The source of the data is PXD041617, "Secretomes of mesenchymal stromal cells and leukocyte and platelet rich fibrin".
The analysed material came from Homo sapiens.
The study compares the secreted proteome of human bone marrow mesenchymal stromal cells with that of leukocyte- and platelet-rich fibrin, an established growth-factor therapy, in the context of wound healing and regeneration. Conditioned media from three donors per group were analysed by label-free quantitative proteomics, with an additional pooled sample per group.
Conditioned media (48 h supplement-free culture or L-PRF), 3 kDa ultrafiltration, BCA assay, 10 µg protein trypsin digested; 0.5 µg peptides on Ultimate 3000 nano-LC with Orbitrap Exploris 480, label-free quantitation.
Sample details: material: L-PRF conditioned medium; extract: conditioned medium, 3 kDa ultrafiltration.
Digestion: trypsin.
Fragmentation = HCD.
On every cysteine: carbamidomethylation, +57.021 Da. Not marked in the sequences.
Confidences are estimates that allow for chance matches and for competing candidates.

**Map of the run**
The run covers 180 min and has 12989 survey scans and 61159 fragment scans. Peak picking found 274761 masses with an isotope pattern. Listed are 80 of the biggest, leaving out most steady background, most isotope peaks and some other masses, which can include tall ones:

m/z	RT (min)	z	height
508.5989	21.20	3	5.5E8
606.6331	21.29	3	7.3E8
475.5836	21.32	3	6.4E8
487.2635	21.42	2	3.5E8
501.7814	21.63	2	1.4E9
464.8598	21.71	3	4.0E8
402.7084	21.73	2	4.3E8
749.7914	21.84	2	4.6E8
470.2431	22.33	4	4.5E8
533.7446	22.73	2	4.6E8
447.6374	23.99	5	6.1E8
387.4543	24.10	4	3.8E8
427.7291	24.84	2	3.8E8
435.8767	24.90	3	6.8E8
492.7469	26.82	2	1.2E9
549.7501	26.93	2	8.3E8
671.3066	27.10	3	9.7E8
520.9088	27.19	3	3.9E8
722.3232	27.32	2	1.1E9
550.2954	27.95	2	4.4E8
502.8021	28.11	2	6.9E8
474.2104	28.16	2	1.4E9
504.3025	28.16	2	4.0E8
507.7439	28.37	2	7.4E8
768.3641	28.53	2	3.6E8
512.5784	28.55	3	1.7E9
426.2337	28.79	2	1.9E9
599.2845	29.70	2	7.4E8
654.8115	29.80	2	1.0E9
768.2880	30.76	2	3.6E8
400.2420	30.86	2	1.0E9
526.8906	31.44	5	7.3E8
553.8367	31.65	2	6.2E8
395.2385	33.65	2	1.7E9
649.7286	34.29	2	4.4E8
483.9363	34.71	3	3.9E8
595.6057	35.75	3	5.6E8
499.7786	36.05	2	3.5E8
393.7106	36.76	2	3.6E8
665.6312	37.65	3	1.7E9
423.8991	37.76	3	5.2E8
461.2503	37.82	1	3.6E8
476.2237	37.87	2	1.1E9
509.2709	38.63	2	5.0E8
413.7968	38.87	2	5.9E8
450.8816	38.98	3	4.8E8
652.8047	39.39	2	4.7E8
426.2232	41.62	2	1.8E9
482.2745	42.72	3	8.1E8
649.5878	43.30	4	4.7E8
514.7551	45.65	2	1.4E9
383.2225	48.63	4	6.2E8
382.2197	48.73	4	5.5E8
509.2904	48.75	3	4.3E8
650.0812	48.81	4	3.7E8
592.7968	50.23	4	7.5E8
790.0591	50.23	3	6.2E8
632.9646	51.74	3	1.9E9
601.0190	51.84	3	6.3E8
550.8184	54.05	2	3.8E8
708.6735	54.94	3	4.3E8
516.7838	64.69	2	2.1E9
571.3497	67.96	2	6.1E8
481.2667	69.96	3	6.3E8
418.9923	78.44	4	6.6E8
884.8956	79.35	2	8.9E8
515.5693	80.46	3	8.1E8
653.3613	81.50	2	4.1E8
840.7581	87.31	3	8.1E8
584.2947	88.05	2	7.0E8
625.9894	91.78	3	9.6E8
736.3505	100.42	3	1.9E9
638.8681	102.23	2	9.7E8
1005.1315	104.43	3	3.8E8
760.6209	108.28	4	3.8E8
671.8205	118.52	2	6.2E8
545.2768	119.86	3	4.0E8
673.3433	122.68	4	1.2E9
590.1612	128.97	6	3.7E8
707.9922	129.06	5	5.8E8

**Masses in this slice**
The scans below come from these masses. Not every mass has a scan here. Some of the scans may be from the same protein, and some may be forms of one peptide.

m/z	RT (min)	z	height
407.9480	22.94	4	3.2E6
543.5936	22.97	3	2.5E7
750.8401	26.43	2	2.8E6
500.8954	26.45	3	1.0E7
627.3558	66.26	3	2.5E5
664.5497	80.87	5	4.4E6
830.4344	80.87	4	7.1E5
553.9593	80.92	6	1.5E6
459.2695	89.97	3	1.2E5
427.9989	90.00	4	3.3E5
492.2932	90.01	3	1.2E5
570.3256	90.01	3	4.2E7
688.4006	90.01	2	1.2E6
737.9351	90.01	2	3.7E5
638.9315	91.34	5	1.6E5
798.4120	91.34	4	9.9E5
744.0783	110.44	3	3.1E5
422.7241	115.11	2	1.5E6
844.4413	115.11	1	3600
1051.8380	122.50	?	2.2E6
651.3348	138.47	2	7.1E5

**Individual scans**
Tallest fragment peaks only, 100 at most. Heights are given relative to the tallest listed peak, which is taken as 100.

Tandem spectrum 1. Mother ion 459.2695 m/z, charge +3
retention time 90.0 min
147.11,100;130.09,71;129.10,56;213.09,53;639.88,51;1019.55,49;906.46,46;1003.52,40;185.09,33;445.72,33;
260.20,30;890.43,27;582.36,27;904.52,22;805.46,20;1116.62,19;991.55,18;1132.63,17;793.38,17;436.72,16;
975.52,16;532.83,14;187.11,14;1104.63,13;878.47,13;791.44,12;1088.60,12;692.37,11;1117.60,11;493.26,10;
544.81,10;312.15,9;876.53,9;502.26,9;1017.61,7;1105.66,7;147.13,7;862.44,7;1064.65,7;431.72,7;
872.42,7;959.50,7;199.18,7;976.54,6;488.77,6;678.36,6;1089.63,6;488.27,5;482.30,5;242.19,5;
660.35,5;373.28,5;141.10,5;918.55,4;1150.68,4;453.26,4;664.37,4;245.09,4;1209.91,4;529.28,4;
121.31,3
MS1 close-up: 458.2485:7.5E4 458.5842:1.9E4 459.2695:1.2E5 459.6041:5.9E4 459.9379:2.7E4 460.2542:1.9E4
First choice: PDVTGRYTILIK 99%
Peak annotations:
- y1, 147.11
- y2, 260.20
- y3, 373.28
- y8++, 482.30
- y9, 1064.65
- y9++, 532.83
- y10++, 582.36
- y11++, 639.88
- b2, 213.09
- b3, 312.15
- b8, 890.43
- b8++, 445.72
- b9, 1003.52
- b9++, 502.26
- b10, 1116.62
- y1-H2O, 129.10
- y1-NH3, 130.09
- y2-H2O, 242.19
- b8-H2O, 872.42
- b8-H2O++, 436.72
- b9-H2O++, 493.26
- a2, 185.09
- a8, 862.44
- a9, 975.52
- precursor-H2O+++, 453.26

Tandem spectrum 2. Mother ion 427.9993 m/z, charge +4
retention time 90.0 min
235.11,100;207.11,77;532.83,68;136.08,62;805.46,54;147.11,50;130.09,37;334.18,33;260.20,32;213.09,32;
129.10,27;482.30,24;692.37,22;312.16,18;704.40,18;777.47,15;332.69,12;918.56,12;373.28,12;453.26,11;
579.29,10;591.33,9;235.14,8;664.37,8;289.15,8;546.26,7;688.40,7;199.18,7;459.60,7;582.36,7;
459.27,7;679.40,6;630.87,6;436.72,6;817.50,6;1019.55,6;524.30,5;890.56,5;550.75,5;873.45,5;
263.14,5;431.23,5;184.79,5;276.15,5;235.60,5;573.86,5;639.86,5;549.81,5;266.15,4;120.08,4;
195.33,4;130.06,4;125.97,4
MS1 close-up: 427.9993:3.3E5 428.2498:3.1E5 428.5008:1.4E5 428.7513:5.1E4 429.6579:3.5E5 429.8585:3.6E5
Against scan 1, this peptide measures about 333.18 Da heavier. The two peak together, so the shorter may have broken off the longer in the ion source. Recurring here: that scan's y1, y2, y3, y8++, y9++, y10++ and y11++. Moved by the same mass: that scan's b2 to 546.26 (b5 here).
First choice: AYVPDVTGRYTILIK 90%
Peak annotations:
- y1, 147.11
- y2, 260.20
- y3, 373.28
- y8++, 482.30
- y9++, 532.83
- y10++, 582.36
- y11++, 639.86
- y12++, 688.40
- y12+++, 459.27
- b2, 235.11
- b3, 334.18
- b4, 431.23
- b5, 546.26
- y1-H2O, 129.10
- y1-NH3, 130.09
- y11-H2O++, 630.87
- y12-H2O++, 679.40
- a2, 207.11
- internal-PD, 213.09
- internal-VPD, 312.16
- immonium Y, 136.08
- y12+++ isotope, 459.60

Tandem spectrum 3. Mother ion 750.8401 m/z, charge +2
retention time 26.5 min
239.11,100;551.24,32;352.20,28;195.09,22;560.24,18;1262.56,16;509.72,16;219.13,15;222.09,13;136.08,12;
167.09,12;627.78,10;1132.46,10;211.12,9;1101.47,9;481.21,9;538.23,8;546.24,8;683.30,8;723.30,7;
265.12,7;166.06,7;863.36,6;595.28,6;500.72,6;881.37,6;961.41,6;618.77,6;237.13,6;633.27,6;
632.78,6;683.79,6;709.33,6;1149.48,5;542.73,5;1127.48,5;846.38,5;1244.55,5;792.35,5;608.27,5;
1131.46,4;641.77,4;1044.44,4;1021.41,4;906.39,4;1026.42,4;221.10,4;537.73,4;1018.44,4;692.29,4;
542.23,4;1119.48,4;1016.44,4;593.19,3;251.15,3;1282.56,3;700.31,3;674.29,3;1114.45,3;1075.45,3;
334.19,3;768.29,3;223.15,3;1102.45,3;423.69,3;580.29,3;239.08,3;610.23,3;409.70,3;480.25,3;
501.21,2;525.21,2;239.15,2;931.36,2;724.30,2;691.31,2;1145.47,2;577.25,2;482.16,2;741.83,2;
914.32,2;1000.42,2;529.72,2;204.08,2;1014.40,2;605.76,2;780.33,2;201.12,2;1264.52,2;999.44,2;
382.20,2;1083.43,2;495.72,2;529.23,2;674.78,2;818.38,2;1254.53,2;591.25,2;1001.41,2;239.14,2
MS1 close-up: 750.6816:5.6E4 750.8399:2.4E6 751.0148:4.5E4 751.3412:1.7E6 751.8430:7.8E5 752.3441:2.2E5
First choice: THIQDNHDGTYTV 99%
Peak annotations:
- y2, 219.13
- y3, 382.20
- y7, 792.35
- y8, 906.39
- y9, 1021.41
- y10, 1149.48
- y11, 1262.56
- y12++, 700.31
- b2, 239.11
- b3, 352.20
- b4, 480.25
- b5, 595.28
- b6, 709.33
- b7, 846.38
- b7++, 423.69
- b8, 961.41
- b8++, 481.21
- b9, 1018.44
- b9++, 509.72
- b10, 1119.48
- b10++, 560.24
- b11++, 641.77
- b12++, 692.29
- y2-H2O, 201.12
- y10-H2O, 1131.46
- y10-NH3, 1132.46
- y11-H2O, 1244.55
- b2-H2O, 221.10
- b3-H2O, 334.19
- b6-H2O, 691.31
- b9-H2O, 1000.42
- b9-NH3, 1001.41
- b9-H2O++, 500.72
- b9-NH3++, 501.21
- b10-H2O, 1101.47
- b10-NH3, 1102.45
- b10-H2O++, 551.24
- b11-H2O, 1264.52
- b11-H2O++, 632.78
- b12-H2O++, 683.30
- b12-NH3++, 683.79
- a2, 211.12
- precursor-H2O++, 741.83
- internal-HI-CO, 223.15
- internal-HI, 251.15
- internal-TY, 265.12
- internal-DNHD, 482.16
- immonium Y, 136.08
- b11-H2O++ isotope, 633.27

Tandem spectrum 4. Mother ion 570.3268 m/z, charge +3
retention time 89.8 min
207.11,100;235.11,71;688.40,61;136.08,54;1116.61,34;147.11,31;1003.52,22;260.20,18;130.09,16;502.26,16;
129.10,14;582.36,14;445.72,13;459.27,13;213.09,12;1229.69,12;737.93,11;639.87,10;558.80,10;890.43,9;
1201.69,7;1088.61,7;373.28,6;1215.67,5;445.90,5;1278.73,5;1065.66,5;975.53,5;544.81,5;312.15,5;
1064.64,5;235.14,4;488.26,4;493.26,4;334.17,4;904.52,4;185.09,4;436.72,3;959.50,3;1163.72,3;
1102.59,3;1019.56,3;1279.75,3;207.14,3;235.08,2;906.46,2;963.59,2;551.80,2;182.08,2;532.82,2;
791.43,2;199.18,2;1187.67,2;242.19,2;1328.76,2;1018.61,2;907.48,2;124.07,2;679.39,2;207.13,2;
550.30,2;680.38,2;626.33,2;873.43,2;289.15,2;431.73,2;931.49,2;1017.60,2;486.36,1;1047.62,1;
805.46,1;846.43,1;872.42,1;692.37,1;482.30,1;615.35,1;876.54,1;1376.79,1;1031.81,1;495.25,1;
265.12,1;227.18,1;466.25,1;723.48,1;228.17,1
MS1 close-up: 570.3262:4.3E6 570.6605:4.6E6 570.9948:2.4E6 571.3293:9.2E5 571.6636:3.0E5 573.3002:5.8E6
Same neutral mass as scan 2, at another charge and at about the same time. Shared peaks include scan 2's y2, y3, y8++, y9++, y10++, y11++, y12++ and y12+++.
First choice: AYVPDVTGRYTILIK 99%
Peak annotations:
- y1, 147.11
- y2, 260.20
- y3, 373.28
- y4, 486.36
- y8, 963.59
- y8++, 482.30
- y9, 1064.64
- y9++, 532.82
- y10, 1163.72
- y10++, 582.36
- y11, 1278.73
- y11++, 639.87
- y12++, 688.40
- y12+++, 459.27
- y13++, 737.93
- b2, 235.11
- b3, 334.17
- b9, 959.50
- y1-H2O, 129.10
- y1-NH3, 130.09
- y2-H2O, 242.19
- y9-NH3, 1047.62
- y12-H2O++, 679.39
- a2, 207.11
- a9, 931.49
- internal-PD-CO, 185.09
- internal-IL-CO, 199.18
- internal-PD, 213.09
- internal-IL, 227.18
- internal-YT, 265.12
- internal-VPD, 312.15
- internal-PDVTGR, 626.33
- immonium Y, 136.08

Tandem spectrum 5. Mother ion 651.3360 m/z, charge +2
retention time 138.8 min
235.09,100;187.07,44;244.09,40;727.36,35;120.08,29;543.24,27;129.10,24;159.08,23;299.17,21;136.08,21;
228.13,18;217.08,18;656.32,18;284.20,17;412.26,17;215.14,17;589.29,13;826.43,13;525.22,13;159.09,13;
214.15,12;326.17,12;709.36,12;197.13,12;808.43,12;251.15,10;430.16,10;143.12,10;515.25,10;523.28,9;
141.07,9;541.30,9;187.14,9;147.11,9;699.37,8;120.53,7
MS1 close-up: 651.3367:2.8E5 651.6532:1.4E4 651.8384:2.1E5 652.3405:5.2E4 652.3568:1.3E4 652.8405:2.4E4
First choice: DAGEGLLAVQITD 99%
Peak annotations:
- y2, 235.09
- b2, 187.07
- b3, 244.09
- b5, 430.16
- b6, 543.24
- b7, 656.32
- b8, 727.36
- b9, 826.43
- y2-H2O, 217.08
- b8-H2O, 709.36
- b9-H2O, 808.43
- a2, 159.08
- a6, 515.25
- a8, 699.37
- internal-IT-CO, 187.14
- internal-IT-H2O, 197.13
- internal-IT, 215.14
- internal-VQ, 228.13
- internal-GLL, 284.20
- internal-AVQ, 299.17
- internal-LAVQ, 412.26

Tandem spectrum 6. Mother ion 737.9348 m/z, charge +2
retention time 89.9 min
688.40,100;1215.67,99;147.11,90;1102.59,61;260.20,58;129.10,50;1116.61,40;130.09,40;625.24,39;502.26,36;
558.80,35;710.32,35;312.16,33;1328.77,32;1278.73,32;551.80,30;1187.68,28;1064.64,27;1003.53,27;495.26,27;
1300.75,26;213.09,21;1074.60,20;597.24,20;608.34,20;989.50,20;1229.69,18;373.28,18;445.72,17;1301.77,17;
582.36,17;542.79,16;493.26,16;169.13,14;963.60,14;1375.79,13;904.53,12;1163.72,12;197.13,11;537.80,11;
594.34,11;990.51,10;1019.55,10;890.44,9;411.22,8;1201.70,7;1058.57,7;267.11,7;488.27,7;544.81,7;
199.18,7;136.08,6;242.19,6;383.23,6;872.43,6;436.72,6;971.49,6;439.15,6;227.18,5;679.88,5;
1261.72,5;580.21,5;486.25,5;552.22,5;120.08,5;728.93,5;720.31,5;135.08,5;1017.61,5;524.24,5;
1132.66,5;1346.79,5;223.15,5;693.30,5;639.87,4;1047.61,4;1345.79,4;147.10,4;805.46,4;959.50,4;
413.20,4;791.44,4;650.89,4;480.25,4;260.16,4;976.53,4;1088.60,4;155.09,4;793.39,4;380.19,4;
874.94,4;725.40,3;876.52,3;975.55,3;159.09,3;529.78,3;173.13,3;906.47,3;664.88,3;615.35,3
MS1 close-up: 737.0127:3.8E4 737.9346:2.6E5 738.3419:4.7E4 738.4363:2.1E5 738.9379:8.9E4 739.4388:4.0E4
Relative to scan 1, the neutral mass is about 99.07 Da heavier. Recurring here: scan 1's y1, y2, y3, y9, y10++ and y11++. Shifted by that mass, divided by the ion's charge: that scan's b2 to 312.16 (b3 here), b3 to 411.22 (b4 here), b8 to 989.50 (b9 here), b8++ to 495.26 (b9++ here), b9 to 1102.59 (b10 here).
First choice: VPDVTGRYTILIK 99%
Peak annotations:
- y1, 147.11
- y2, 260.20
- y3, 373.28
- y8, 963.60
- y9, 1064.64
- y10, 1163.72
- y10++, 582.36
- y11, 1278.73
- y11++, 639.87
- y12, 1375.79
- y12++, 688.40
- b2, 197.13
- b3, 312.16
- b4, 411.22
- b7, 725.40
- b9, 989.50
- b9++, 495.26
- b10, 1102.59
- b10++, 551.80
- b11, 1215.67
- b11++, 608.34
- b12, 1328.77
- b12++, 664.88
- y1-H2O, 129.10
- y1-NH3, 130.09
- y2-H2O, 242.19
- y9-NH3, 1047.61
- y11-NH3, 1261.72
- y12-NH3++, 679.88
- b9-H2O, 971.49
- b9-H2O++, 486.25
- b10-H2O++, 542.79
- a2, 169.13
- a4, 383.23
- a10, 1074.60
- a11, 1187.68
- precursor-H2O++, 728.93
- internal-IL-CO, 199.18
- internal-PD, 213.09
- internal-IL, 227.18
- internal-PDVT, 413.20
- immonium Y, 136.08

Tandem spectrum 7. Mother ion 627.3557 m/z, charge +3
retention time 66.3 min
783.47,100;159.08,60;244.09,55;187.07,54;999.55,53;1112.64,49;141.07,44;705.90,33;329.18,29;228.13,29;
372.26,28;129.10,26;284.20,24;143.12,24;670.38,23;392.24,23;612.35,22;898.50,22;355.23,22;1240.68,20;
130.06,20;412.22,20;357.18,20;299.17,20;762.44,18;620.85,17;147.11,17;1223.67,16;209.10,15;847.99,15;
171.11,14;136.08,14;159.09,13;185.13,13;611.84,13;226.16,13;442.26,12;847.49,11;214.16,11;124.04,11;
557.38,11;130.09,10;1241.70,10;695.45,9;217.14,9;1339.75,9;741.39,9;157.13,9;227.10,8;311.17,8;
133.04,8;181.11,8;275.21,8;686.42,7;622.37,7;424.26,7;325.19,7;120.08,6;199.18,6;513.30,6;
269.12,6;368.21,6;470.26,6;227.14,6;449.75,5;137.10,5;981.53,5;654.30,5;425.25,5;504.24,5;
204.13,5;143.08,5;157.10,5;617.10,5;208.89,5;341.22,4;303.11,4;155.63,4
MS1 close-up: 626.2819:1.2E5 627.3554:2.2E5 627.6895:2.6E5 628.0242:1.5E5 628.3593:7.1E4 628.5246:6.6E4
First choice: GEGLLAVQITDPEGKPKK 99%
Peak annotations:
- y1, 147.11
- y2, 275.21
- y3, 372.26
- y5, 557.38
- y6, 686.42
- y7, 783.47
- y7++, 392.24
- y8, 898.50
- y8++, 449.75
- y9, 999.55
- y10, 1112.64
- y11, 1240.68
- y11++, 620.85
- y12, 1339.75
- y12++, 670.38
- y13++, 705.90
- y14++, 762.44
- y16++, 847.49
- b2, 187.07
- b3, 244.09
- b4, 357.18
- b5, 470.26
- y1-H2O, 129.10
- y1-NH3, 130.09
- y3-NH3, 355.23
- y9-H2O, 981.53
- y11-NH3, 1223.67
- y11-H2O++, 611.84
- b7-H2O, 622.37
- a2, 159.08
- a4, 329.18
- a5, 442.26
- internal-GL-CO, 143.12
- internal-LA-CO, 157.13
- internal-GL, 171.11
- internal-LA, 185.13
- internal-KP, 226.16
- internal-PE, 227.10
- internal-VQ, 228.13
- internal-GLL, 284.20
- internal-AVQ, 299.17
- internal-VQI, 341.22
- internal-PEGK, 412.22
- y16++ isotope, 847.99

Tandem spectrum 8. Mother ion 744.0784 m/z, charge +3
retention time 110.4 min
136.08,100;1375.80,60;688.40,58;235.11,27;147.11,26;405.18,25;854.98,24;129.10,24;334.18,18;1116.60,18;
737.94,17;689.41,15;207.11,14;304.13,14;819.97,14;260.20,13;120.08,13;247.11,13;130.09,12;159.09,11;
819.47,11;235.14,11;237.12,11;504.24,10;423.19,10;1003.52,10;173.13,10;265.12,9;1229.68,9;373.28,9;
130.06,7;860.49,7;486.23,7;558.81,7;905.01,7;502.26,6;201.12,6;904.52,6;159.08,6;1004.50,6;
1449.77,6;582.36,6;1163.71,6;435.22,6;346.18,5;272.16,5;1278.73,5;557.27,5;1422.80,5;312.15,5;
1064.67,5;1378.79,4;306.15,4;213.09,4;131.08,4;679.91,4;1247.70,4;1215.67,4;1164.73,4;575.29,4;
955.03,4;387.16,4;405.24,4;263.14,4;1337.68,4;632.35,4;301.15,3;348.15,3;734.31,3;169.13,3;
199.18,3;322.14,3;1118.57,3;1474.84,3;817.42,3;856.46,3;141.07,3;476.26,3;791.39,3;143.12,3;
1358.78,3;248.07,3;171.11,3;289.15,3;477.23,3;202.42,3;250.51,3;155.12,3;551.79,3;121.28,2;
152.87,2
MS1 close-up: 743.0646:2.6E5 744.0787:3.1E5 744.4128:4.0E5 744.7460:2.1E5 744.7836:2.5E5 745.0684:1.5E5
Against scan 2, the neutral mass is about 521.25 Da heavier. Recurring here: that scan's y1, y2, y3, y10++ and y12++.
First choice: GTYTVAYVPDVTGRYTILIK 99%
Peak annotations:
- y1, 147.11
- y2, 260.20
- y3, 373.28
- y10, 1163.71
- y10++, 582.36
- y11, 1278.73
- y12, 1375.80
- y12++, 688.40
- y13, 1474.84
- y13++, 737.94
- y14++, 819.47
- y15++, 854.98
- y16++, 904.52
- y17++, 955.03
- b2, 159.08
- b3, 322.14
- b4, 423.19
- y1-H2O, 129.10
- y1-NH3, 130.09
- y12-NH3, 1358.78
- b2-H2O, 141.07
- b3-H2O, 304.13
- b4-H2O, 405.18
- b5-H2O, 504.24
- b6-H2O, 575.29
- a2, 131.08
- internal-VA-CO, 143.12
- internal-VA, 171.11
- internal-TV-CO, 173.13
- internal-TV, 201.12
- internal-AY-CO, 207.11
- internal-PD, 213.09
- internal-AY, 235.11
- internal-YV-CO, 235.14
- internal-TY-CO, 237.12
- internal-TY-H2O, 247.11
- internal-YV, 263.14
- internal-TY, 265.12
- internal-TVA, 272.16
- internal-VPD, 312.15
- internal-VAY, 334.18
- internal-YTVA, 435.22
- immonium Y, 136.08
- y14++ isotope, 819.97

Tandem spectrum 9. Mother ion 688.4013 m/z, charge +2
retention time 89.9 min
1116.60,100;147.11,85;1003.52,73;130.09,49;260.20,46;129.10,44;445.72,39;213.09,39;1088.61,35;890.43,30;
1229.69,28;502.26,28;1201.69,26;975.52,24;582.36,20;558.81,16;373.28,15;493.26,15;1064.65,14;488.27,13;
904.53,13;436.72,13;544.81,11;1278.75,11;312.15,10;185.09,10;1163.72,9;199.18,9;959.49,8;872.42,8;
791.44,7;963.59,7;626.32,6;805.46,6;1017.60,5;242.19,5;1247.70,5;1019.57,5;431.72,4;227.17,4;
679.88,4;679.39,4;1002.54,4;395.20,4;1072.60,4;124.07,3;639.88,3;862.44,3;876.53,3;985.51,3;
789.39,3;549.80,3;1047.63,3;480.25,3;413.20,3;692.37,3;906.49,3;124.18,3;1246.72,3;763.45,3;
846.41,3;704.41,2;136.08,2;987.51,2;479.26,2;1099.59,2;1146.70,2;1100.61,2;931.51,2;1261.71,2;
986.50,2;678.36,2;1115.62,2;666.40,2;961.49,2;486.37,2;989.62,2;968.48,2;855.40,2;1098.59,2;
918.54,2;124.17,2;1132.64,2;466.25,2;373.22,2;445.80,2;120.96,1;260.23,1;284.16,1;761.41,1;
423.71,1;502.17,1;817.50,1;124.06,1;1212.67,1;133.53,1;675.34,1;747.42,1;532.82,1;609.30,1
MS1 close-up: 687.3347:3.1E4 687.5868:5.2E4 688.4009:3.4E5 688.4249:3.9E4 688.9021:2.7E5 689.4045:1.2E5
Same neutral mass as scan 1, in a different charge state and at about the same time. The peaks in common include scan 1's b10, y1, y2, y3, y9, y9++, y10++ and y11++.
First choice: PDVTGRYTILIK 99%
Peak annotations:
- y1, 147.11
- y2, 260.20
- y3, 373.28
- y4, 486.37
- y8, 963.59
- y9, 1064.65
- y9++, 532.82
- y10, 1163.72
- y10++, 582.36
- y11, 1278.75
- y11++, 639.88
- b2, 213.09
- b3, 312.15
- b4, 413.20
- b6, 626.32
- b7, 789.39
- b7++, 395.20
- b8, 890.43
- b8++, 445.72
- b9, 1003.52
- b9++, 502.26
- b10, 1116.60
- b10++, 558.81
- b11, 1229.69
- y1-H2O, 129.10
- y1-NH3, 130.09
- y2-H2O, 242.19
- y11-NH3, 1261.71
- b6-NH3, 609.30
- b8-H2O, 872.42
- b8-H2O++, 436.72
- b9-H2O, 985.51
- b9-NH3, 986.50
- b9-H2O++, 493.26
- b10-H2O, 1098.59
- b10-H2O++, 549.80
- b11-NH3, 1212.67
- a2, 185.09
- a3, 284.16
- a8, 862.44
- a9, 975.52
- a10, 1088.61
- a11, 1201.69
- precursor-H2O++, 679.39
- precursor-NH3++, 679.88
- internal-IL-CO, 199.18
- internal-IL, 227.17
- immonium Y, 136.08
- b10-H2O isotope, 1099.59

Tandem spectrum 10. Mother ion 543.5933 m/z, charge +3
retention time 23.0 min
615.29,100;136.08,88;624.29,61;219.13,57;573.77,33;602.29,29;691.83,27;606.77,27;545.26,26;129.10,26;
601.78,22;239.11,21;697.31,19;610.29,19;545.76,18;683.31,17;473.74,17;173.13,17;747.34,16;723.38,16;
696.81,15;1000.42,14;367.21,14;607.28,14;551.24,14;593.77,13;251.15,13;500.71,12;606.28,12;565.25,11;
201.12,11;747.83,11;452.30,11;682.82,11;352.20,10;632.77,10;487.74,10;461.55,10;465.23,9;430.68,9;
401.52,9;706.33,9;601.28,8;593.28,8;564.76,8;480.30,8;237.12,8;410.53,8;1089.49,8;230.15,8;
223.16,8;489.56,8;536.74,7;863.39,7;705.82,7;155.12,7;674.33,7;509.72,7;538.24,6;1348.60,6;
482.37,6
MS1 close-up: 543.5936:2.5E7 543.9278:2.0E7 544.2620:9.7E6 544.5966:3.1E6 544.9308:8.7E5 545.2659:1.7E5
Relative to scan 3, this peptide measures about 128.09 Da heavier. The peaks in common include scan 3's y2. Moved by the same mass, divided by the ion's charge: that scan's b2 to 367.21 (b3 here), b3 to 480.30 (b4 here), b5 to 723.38 (b6 here), b7++ to 487.74 (b8++ here), b8 to 1089.49 (b9 here).
First choice: KTHIQDNHDGTYTV 99%
Peak annotations:
- y2, 219.13
- b2, 230.15
- b3, 367.21
- b4, 480.30
- b6, 723.38
- b8++, 487.74
- b9, 1089.49
- b9++, 545.26
- b10++, 573.77
- b11++, 624.29
- b12++, 705.82
- y2-H2O, 201.12
- y4-H2O, 465.23
- b9-NH3++, 536.74
- b10-H2O++, 564.76
- b10-NH3++, 565.25
- b11-H2O++, 615.29
- b12-H2O++, 696.81
- b12-NH3++, 697.31
- b13-H2O++, 747.34
- b13-NH3++, 747.83
- a4, 452.30
- internal-HI-CO, 223.16
- internal-TH, 239.11
- internal-HI, 251.15
- internal-THI, 352.20
- immonium Y, 136.08
- b12++ isotope, 706.33

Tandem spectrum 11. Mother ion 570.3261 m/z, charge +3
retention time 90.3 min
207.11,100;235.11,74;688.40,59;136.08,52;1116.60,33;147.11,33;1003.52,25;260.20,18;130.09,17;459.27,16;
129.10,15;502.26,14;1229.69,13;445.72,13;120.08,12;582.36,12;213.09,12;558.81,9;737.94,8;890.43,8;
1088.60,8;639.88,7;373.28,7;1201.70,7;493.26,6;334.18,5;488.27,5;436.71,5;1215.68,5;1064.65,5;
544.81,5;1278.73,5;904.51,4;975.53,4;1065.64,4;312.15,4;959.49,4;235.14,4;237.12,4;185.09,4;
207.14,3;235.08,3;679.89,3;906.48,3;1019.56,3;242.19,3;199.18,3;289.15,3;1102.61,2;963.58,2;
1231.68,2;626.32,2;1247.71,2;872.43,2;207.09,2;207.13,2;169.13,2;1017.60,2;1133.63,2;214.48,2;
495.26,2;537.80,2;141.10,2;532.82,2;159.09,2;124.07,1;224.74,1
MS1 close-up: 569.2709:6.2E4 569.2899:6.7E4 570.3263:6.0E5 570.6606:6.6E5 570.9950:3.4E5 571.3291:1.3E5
The same precursor as scan 4. Shared peaks include scan 4's y2, y3, y9, y10++, y11++, y12++, y12+++ and y13++.
First choice: AYVPDVTGRYTILIK 99%
Peak annotations:
- y1, 147.11
- y2, 260.20
- y3, 373.28
- y9, 1064.65
- y10++, 582.36
- y11++, 639.88
- y12++, 688.40
- y12+++, 459.27
- y13++, 737.94
- b2, 235.11
- b3, 334.18
- b9, 959.49
- y1-H2O, 129.10
- y1-NH3, 130.09
- y2-H2O, 242.19
- y12-NH3++, 679.89
- a2, 207.11
- internal-PD-CO, 185.09
- internal-PD, 213.09
- internal-VPD, 312.15
- internal-PDVTGR, 626.32
- immonium Y, 136.08

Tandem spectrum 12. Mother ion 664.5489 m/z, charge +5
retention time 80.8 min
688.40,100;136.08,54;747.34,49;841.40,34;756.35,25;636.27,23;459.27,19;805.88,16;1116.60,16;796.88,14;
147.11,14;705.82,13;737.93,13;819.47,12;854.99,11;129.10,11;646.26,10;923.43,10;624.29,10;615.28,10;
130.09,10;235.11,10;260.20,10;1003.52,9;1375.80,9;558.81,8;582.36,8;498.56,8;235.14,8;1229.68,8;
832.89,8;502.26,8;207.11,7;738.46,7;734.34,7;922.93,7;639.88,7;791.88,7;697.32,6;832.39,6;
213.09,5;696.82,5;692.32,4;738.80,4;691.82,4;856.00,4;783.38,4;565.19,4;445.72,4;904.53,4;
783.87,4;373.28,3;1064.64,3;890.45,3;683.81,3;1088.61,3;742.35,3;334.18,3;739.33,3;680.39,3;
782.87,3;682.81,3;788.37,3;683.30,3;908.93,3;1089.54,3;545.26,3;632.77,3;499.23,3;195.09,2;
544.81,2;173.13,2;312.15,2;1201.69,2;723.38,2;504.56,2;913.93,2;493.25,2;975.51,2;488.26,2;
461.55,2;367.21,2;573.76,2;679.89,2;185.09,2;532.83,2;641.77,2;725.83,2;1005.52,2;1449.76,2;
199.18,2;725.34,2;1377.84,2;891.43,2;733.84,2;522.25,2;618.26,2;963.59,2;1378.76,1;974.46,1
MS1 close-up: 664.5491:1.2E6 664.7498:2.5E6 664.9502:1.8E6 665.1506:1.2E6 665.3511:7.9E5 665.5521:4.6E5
Relative to scan 8, this peptide measures about 1088.49 Da heavier. Shared peaks include scan 8's y2, y3, y10++, y12, y12++, y13++, y14++ and y15++.
First choice: KTHIQDNHDGTYTVAYVPDVTGRYTILIK 99%
Peak annotations:
- y1, 147.11
- y2, 260.20
- y3, 373.28
- y8, 963.59
- y9, 1064.64
- y9++, 532.83
- y10++, 582.36
- y11++, 639.88
- y12, 1375.80
- y12++, 688.40
- y12+++, 459.27
- y13++, 737.93
- y14++, 819.47
- y15++, 854.99
- b3, 367.21
- b6, 723.38
- b9++, 545.26
- b10++, 573.76
- b11++, 624.29
- b12++, 705.82
- b13++, 756.35
- b13+++, 504.56
- b14++, 805.88
- b15++, 841.40
- b16++, 922.93
- y1-H2O, 129.10
- y1-NH3, 130.09
- y12-NH3++, 679.89
- b11-H2O++, 615.28
- b12-H2O++, 696.82
- b13-H2O++, 747.34
- b14-H2O++, 796.88
- b15-H2O++, 832.39
- b15-NH3++, 832.89
- b16-H2O++, 913.93
- internal-PD-CO, 185.09
- internal-AY-CO, 207.11
- internal-PD, 213.09
- internal-AY, 235.11
- internal-VPD, 312.15
- internal-VAY, 334.18
- immonium Y, 136.08
- y12-NH3++ isotope, 680.39
- b12-H2O++ isotope, 697.32
- b16++ isotope, 923.43

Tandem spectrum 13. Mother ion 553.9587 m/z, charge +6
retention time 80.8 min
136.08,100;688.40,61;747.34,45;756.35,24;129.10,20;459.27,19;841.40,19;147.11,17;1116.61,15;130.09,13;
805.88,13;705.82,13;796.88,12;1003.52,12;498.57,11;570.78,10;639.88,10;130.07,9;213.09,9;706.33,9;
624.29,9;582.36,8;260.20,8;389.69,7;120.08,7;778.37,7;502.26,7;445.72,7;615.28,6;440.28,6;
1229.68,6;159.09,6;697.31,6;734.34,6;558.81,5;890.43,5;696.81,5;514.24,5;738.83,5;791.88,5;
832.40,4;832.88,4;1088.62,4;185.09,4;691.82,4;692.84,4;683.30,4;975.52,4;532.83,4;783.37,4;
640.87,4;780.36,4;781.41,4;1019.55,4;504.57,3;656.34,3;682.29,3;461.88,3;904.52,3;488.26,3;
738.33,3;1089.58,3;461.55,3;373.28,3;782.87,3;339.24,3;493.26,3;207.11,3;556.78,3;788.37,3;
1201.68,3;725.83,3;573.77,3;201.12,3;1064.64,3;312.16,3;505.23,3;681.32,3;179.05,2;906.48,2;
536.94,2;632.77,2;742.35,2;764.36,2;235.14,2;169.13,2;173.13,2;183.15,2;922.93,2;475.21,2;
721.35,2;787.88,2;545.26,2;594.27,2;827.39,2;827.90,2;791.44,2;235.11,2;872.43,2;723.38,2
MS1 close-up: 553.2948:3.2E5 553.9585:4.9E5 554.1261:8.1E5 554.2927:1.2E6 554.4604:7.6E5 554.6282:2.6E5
The same neutral mass as scan 12, in a different charge state and at about the same time. Recurring here: scan 12's y2, y3, y9, y9++, y10++, y11++, y12++ and y12+++.
First choice: KTHIQDNHDGTYTVAYVPDVTGRYTILIK 99%
Peak annotations:
- y1, 147.11
- y2, 260.20
- y3, 373.28
- y9, 1064.64
- y9++, 532.83
- y10++, 582.36
- y11++, 639.88
- y12++, 688.40
- y12+++, 459.27
- y16++, 904.52
- b6, 723.38
- b9++, 545.26
- b10++, 573.77
- b11++, 624.29
- b12++, 705.82
- b13++, 756.35
- b13+++, 504.57
- b14++, 805.88
- b15++, 841.40
- b16++, 922.93
- y1-H2O, 129.10
- y1-NH3, 130.09
- b12-H2O++, 696.81
- b12-NH3++, 697.31
- b13-H2O++, 747.34
- b14-H2O++, 796.88
- b15-H2O++, 832.40
- b15-NH3++, 832.88
- internal-TV-CO, 173.13
- internal-PD-CO, 185.09
- internal-TV, 201.12
- internal-AY-CO, 207.11
- internal-PD, 213.09
- internal-AY, 235.11
- internal-VPD, 312.16
- immonium Y, 136.08

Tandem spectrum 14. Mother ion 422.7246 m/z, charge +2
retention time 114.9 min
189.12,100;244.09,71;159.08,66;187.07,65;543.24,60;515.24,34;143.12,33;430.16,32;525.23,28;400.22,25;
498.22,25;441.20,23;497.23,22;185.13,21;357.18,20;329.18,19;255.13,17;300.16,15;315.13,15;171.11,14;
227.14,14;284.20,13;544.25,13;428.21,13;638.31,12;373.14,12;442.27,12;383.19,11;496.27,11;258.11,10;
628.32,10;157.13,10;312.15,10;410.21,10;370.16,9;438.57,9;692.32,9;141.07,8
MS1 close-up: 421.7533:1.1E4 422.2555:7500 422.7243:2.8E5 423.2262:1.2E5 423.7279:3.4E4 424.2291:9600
Compared with scan 5, the neutral mass is about 457.22 Da lighter. Shared peaks include scan 5's b2, b3, b5 and b6.
First choice: DAGEGLLAV 99%
Peak annotations:
- y2, 189.12
- b2, 187.07
- b3, 244.09
- b4, 373.14
- b5, 430.16
- b6, 543.24
- y2-H2O, 171.11
- y3-H2O, 284.20
- b6-H2O, 525.23
- b7-H2O, 638.31
- a2, 159.08
- a6, 515.24
- internal-LA-CO, 157.13
- internal-LA, 185.13
- internal-AGE, 258.11
- internal-EGL, 300.16
- internal-AGEG, 315.13
- internal-GEGL, 357.18

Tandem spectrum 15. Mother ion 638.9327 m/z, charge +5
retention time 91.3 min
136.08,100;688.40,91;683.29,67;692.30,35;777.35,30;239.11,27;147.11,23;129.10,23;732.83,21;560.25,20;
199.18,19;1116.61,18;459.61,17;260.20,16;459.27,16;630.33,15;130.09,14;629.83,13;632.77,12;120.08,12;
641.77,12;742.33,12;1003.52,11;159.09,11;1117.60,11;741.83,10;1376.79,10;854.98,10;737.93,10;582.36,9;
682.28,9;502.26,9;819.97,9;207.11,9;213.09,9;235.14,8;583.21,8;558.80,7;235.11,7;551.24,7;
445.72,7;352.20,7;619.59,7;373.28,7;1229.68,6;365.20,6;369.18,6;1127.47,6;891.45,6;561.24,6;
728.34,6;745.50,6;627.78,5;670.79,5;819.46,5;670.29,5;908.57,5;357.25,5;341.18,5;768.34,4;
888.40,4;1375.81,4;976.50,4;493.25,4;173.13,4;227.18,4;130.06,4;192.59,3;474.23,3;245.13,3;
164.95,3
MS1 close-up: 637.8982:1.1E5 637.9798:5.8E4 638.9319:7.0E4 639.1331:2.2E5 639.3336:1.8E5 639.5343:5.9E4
Relative to scan 12, this peptide measures about 128.08 Da lighter. The peaks in common include that scan's y3, y10++, y12, y12++, y12+++, y13++, y14++ and y15++. Shifted by that mass, divided by the ion's charge: that scan's b11++ to 560.25 (b10++ here), b12++ to 641.77 (b11++ here), b13++ to 692.30 (b12++ here), b14++ to 741.83 (b13++ here), b15++ to 777.35 (b14++ here).
First choice: THIQDNHDGTYTVAYVPDVTGRYTILIK 90%
Peak annotations:
- y1, 147.11
- y2, 260.20
- y3, 373.28
- y10++, 582.36
- y12, 1375.81
- y12++, 688.40
- y12+++, 459.27
- y13++, 737.93
- y14++, 819.46
- y15++, 854.98
- b2, 239.11
- b3, 352.20
- b10++, 560.25
- b11++, 641.77
- b12++, 692.30
- b13++, 741.83
- b14++, 777.35
- y1-H2O, 129.10
- y1-NH3, 130.09
- b10-H2O++, 551.24
- b11-H2O++, 632.77
- b12-H2O++, 683.29
- b13-H2O++, 732.83
- b14-H2O++, 768.34
- internal-AY-CO, 207.11
- internal-PD, 213.09
- internal-AY, 235.11
- immonium Y, 136.08
- y12+++ isotope, 459.61
- b13++ isotope, 742.33
- y14++ isotope, 819.97

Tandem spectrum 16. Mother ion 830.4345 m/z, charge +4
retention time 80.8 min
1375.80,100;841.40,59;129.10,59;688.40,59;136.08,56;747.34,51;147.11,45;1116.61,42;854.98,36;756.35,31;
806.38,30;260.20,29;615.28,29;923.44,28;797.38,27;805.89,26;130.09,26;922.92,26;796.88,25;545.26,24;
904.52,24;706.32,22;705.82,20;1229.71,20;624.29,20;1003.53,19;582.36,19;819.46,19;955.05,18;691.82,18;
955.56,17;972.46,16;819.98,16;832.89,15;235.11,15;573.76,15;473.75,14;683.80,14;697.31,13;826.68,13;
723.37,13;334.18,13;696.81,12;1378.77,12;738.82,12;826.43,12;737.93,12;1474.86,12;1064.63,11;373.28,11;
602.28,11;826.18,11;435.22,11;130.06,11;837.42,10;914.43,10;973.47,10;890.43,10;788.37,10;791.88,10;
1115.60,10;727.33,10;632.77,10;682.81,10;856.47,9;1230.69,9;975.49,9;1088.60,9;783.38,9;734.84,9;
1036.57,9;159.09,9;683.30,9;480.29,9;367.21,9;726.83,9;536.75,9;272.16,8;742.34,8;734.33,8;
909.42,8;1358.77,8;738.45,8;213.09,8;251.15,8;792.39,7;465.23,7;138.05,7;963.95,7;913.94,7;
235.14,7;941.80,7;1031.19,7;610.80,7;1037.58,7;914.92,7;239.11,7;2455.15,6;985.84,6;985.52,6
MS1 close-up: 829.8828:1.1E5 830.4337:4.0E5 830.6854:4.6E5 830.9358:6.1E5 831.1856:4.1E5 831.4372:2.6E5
The same neutral mass as scan 13, in a different charge state and at about the same time. Recurring here: scan 13's b16++, y1, y2, y3, y9, y10++, y12++ and y16++.
First choice: KTHIQDNHDGTYTVAYVPDVTGRYTILIK 99%
Peak annotations:
- y1, 147.11
- y2, 260.20
- y3, 373.28
- y9, 1064.63
- y10++, 582.36
- y12, 1375.80
- y12++, 688.40
- y13, 1474.86
- y13++, 737.93
- y14++, 819.46
- y15++, 854.98
- y16++, 904.52
- y17++, 955.05
- y18++, 1036.57
- y20++, 1115.60
- b3, 367.21
- b4, 480.29
- b6, 723.37
- b7, 837.42
- b9++, 545.26
- b10++, 573.76
- b11++, 624.29
- b12++, 705.82
- b13++, 756.35
- b14++, 805.89
- b15++, 841.40
- b16++, 922.92
- b17++, 972.46
- y1-H2O, 129.10
- y1-NH3, 130.09
- y12-NH3, 1358.77
- b9-NH3++, 536.75
- b11-H2O++, 615.28
- b12-H2O++, 696.81
- b12-NH3++, 697.31
- b13-H2O++, 747.34
- b14-H2O++, 796.88
- b14-NH3++, 797.38
- b15-NH3++, 832.89
- b16-H2O++, 913.94
- b16-NH3++, 914.43
- b17-NH3++, 963.95
- precursor-NH3++++, 826.18
- internal-PD, 213.09
- internal-AY, 235.11
- internal-TH, 239.11
- internal-HI, 251.15
- internal-TVA, 272.16
- internal-VAY, 334.18
- internal-YTVA, 435.22
- internal-TYTV, 465.23
- immonium Y, 136.08
- b12++ isotope, 706.32
- b14++ isotope, 806.38
- precursor-NH3++++ isotope, 826.43
- precursor-NH3++++ 2nd isotope, 826.68

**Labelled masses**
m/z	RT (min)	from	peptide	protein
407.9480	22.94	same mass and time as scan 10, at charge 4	KTHIQDNHDGTYTV	FLNA
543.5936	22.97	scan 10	KTHIQDNHDGTYTV	FLNA
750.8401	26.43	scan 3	THIQDNHDGTYTV	FLNA
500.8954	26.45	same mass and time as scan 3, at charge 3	THIQDNHDGTYTV	FLNA
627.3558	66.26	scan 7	GEGLLAVQITDPEGKPKK	FLNA
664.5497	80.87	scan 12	KTHIQDNHDGTYTVAYVPDVTGRYTILIK	FLNA
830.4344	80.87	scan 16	KTHIQDNHDGTYTVAYVPDVTGRYTILIK	FLNA
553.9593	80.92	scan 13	KTHIQDNHDGTYTVAYVPDVTGRYTILIK	FLNA
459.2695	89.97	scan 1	PDVTGRYTILIK	FLNA
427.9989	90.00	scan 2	AYVPDVTGRYTILIK	FLNA
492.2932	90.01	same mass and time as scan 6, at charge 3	VPDVTGRYTILIK	FLNA
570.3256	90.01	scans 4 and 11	AYVPDVTGRYTILIK	FLNA
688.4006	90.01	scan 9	PDVTGRYTILIK	FLNA
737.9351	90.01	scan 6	VPDVTGRYTILIK	FLNA
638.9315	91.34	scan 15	THIQDNHDGTYTVAYVPDVTGRYTILIK	FLNA
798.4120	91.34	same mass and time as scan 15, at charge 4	THIQDNHDGTYTVAYVPDVTGRYTILIK	FLNA
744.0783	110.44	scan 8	GTYTVAYVPDVTGRYTILIK	FLNA
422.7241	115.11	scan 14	DAGEGLLAV	FLNA (or a close relative)
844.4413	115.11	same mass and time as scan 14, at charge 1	DAGEGLLAV	FLNA (or a close relative)
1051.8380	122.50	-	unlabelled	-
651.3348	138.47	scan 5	DAGEGLLAVQITD	FLNA (or a close relative)

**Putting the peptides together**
- Scans 1, 2, 3, 4, 5, 6, 7, 8, 9, 10, 11, 12, 13, 14, 15 and 16: 11 peptides of Filamin-A (FLNA, P21333). These scans cover residues 1574-1621 of its 2647 residues. 2 of the peptides could also come from a close relative.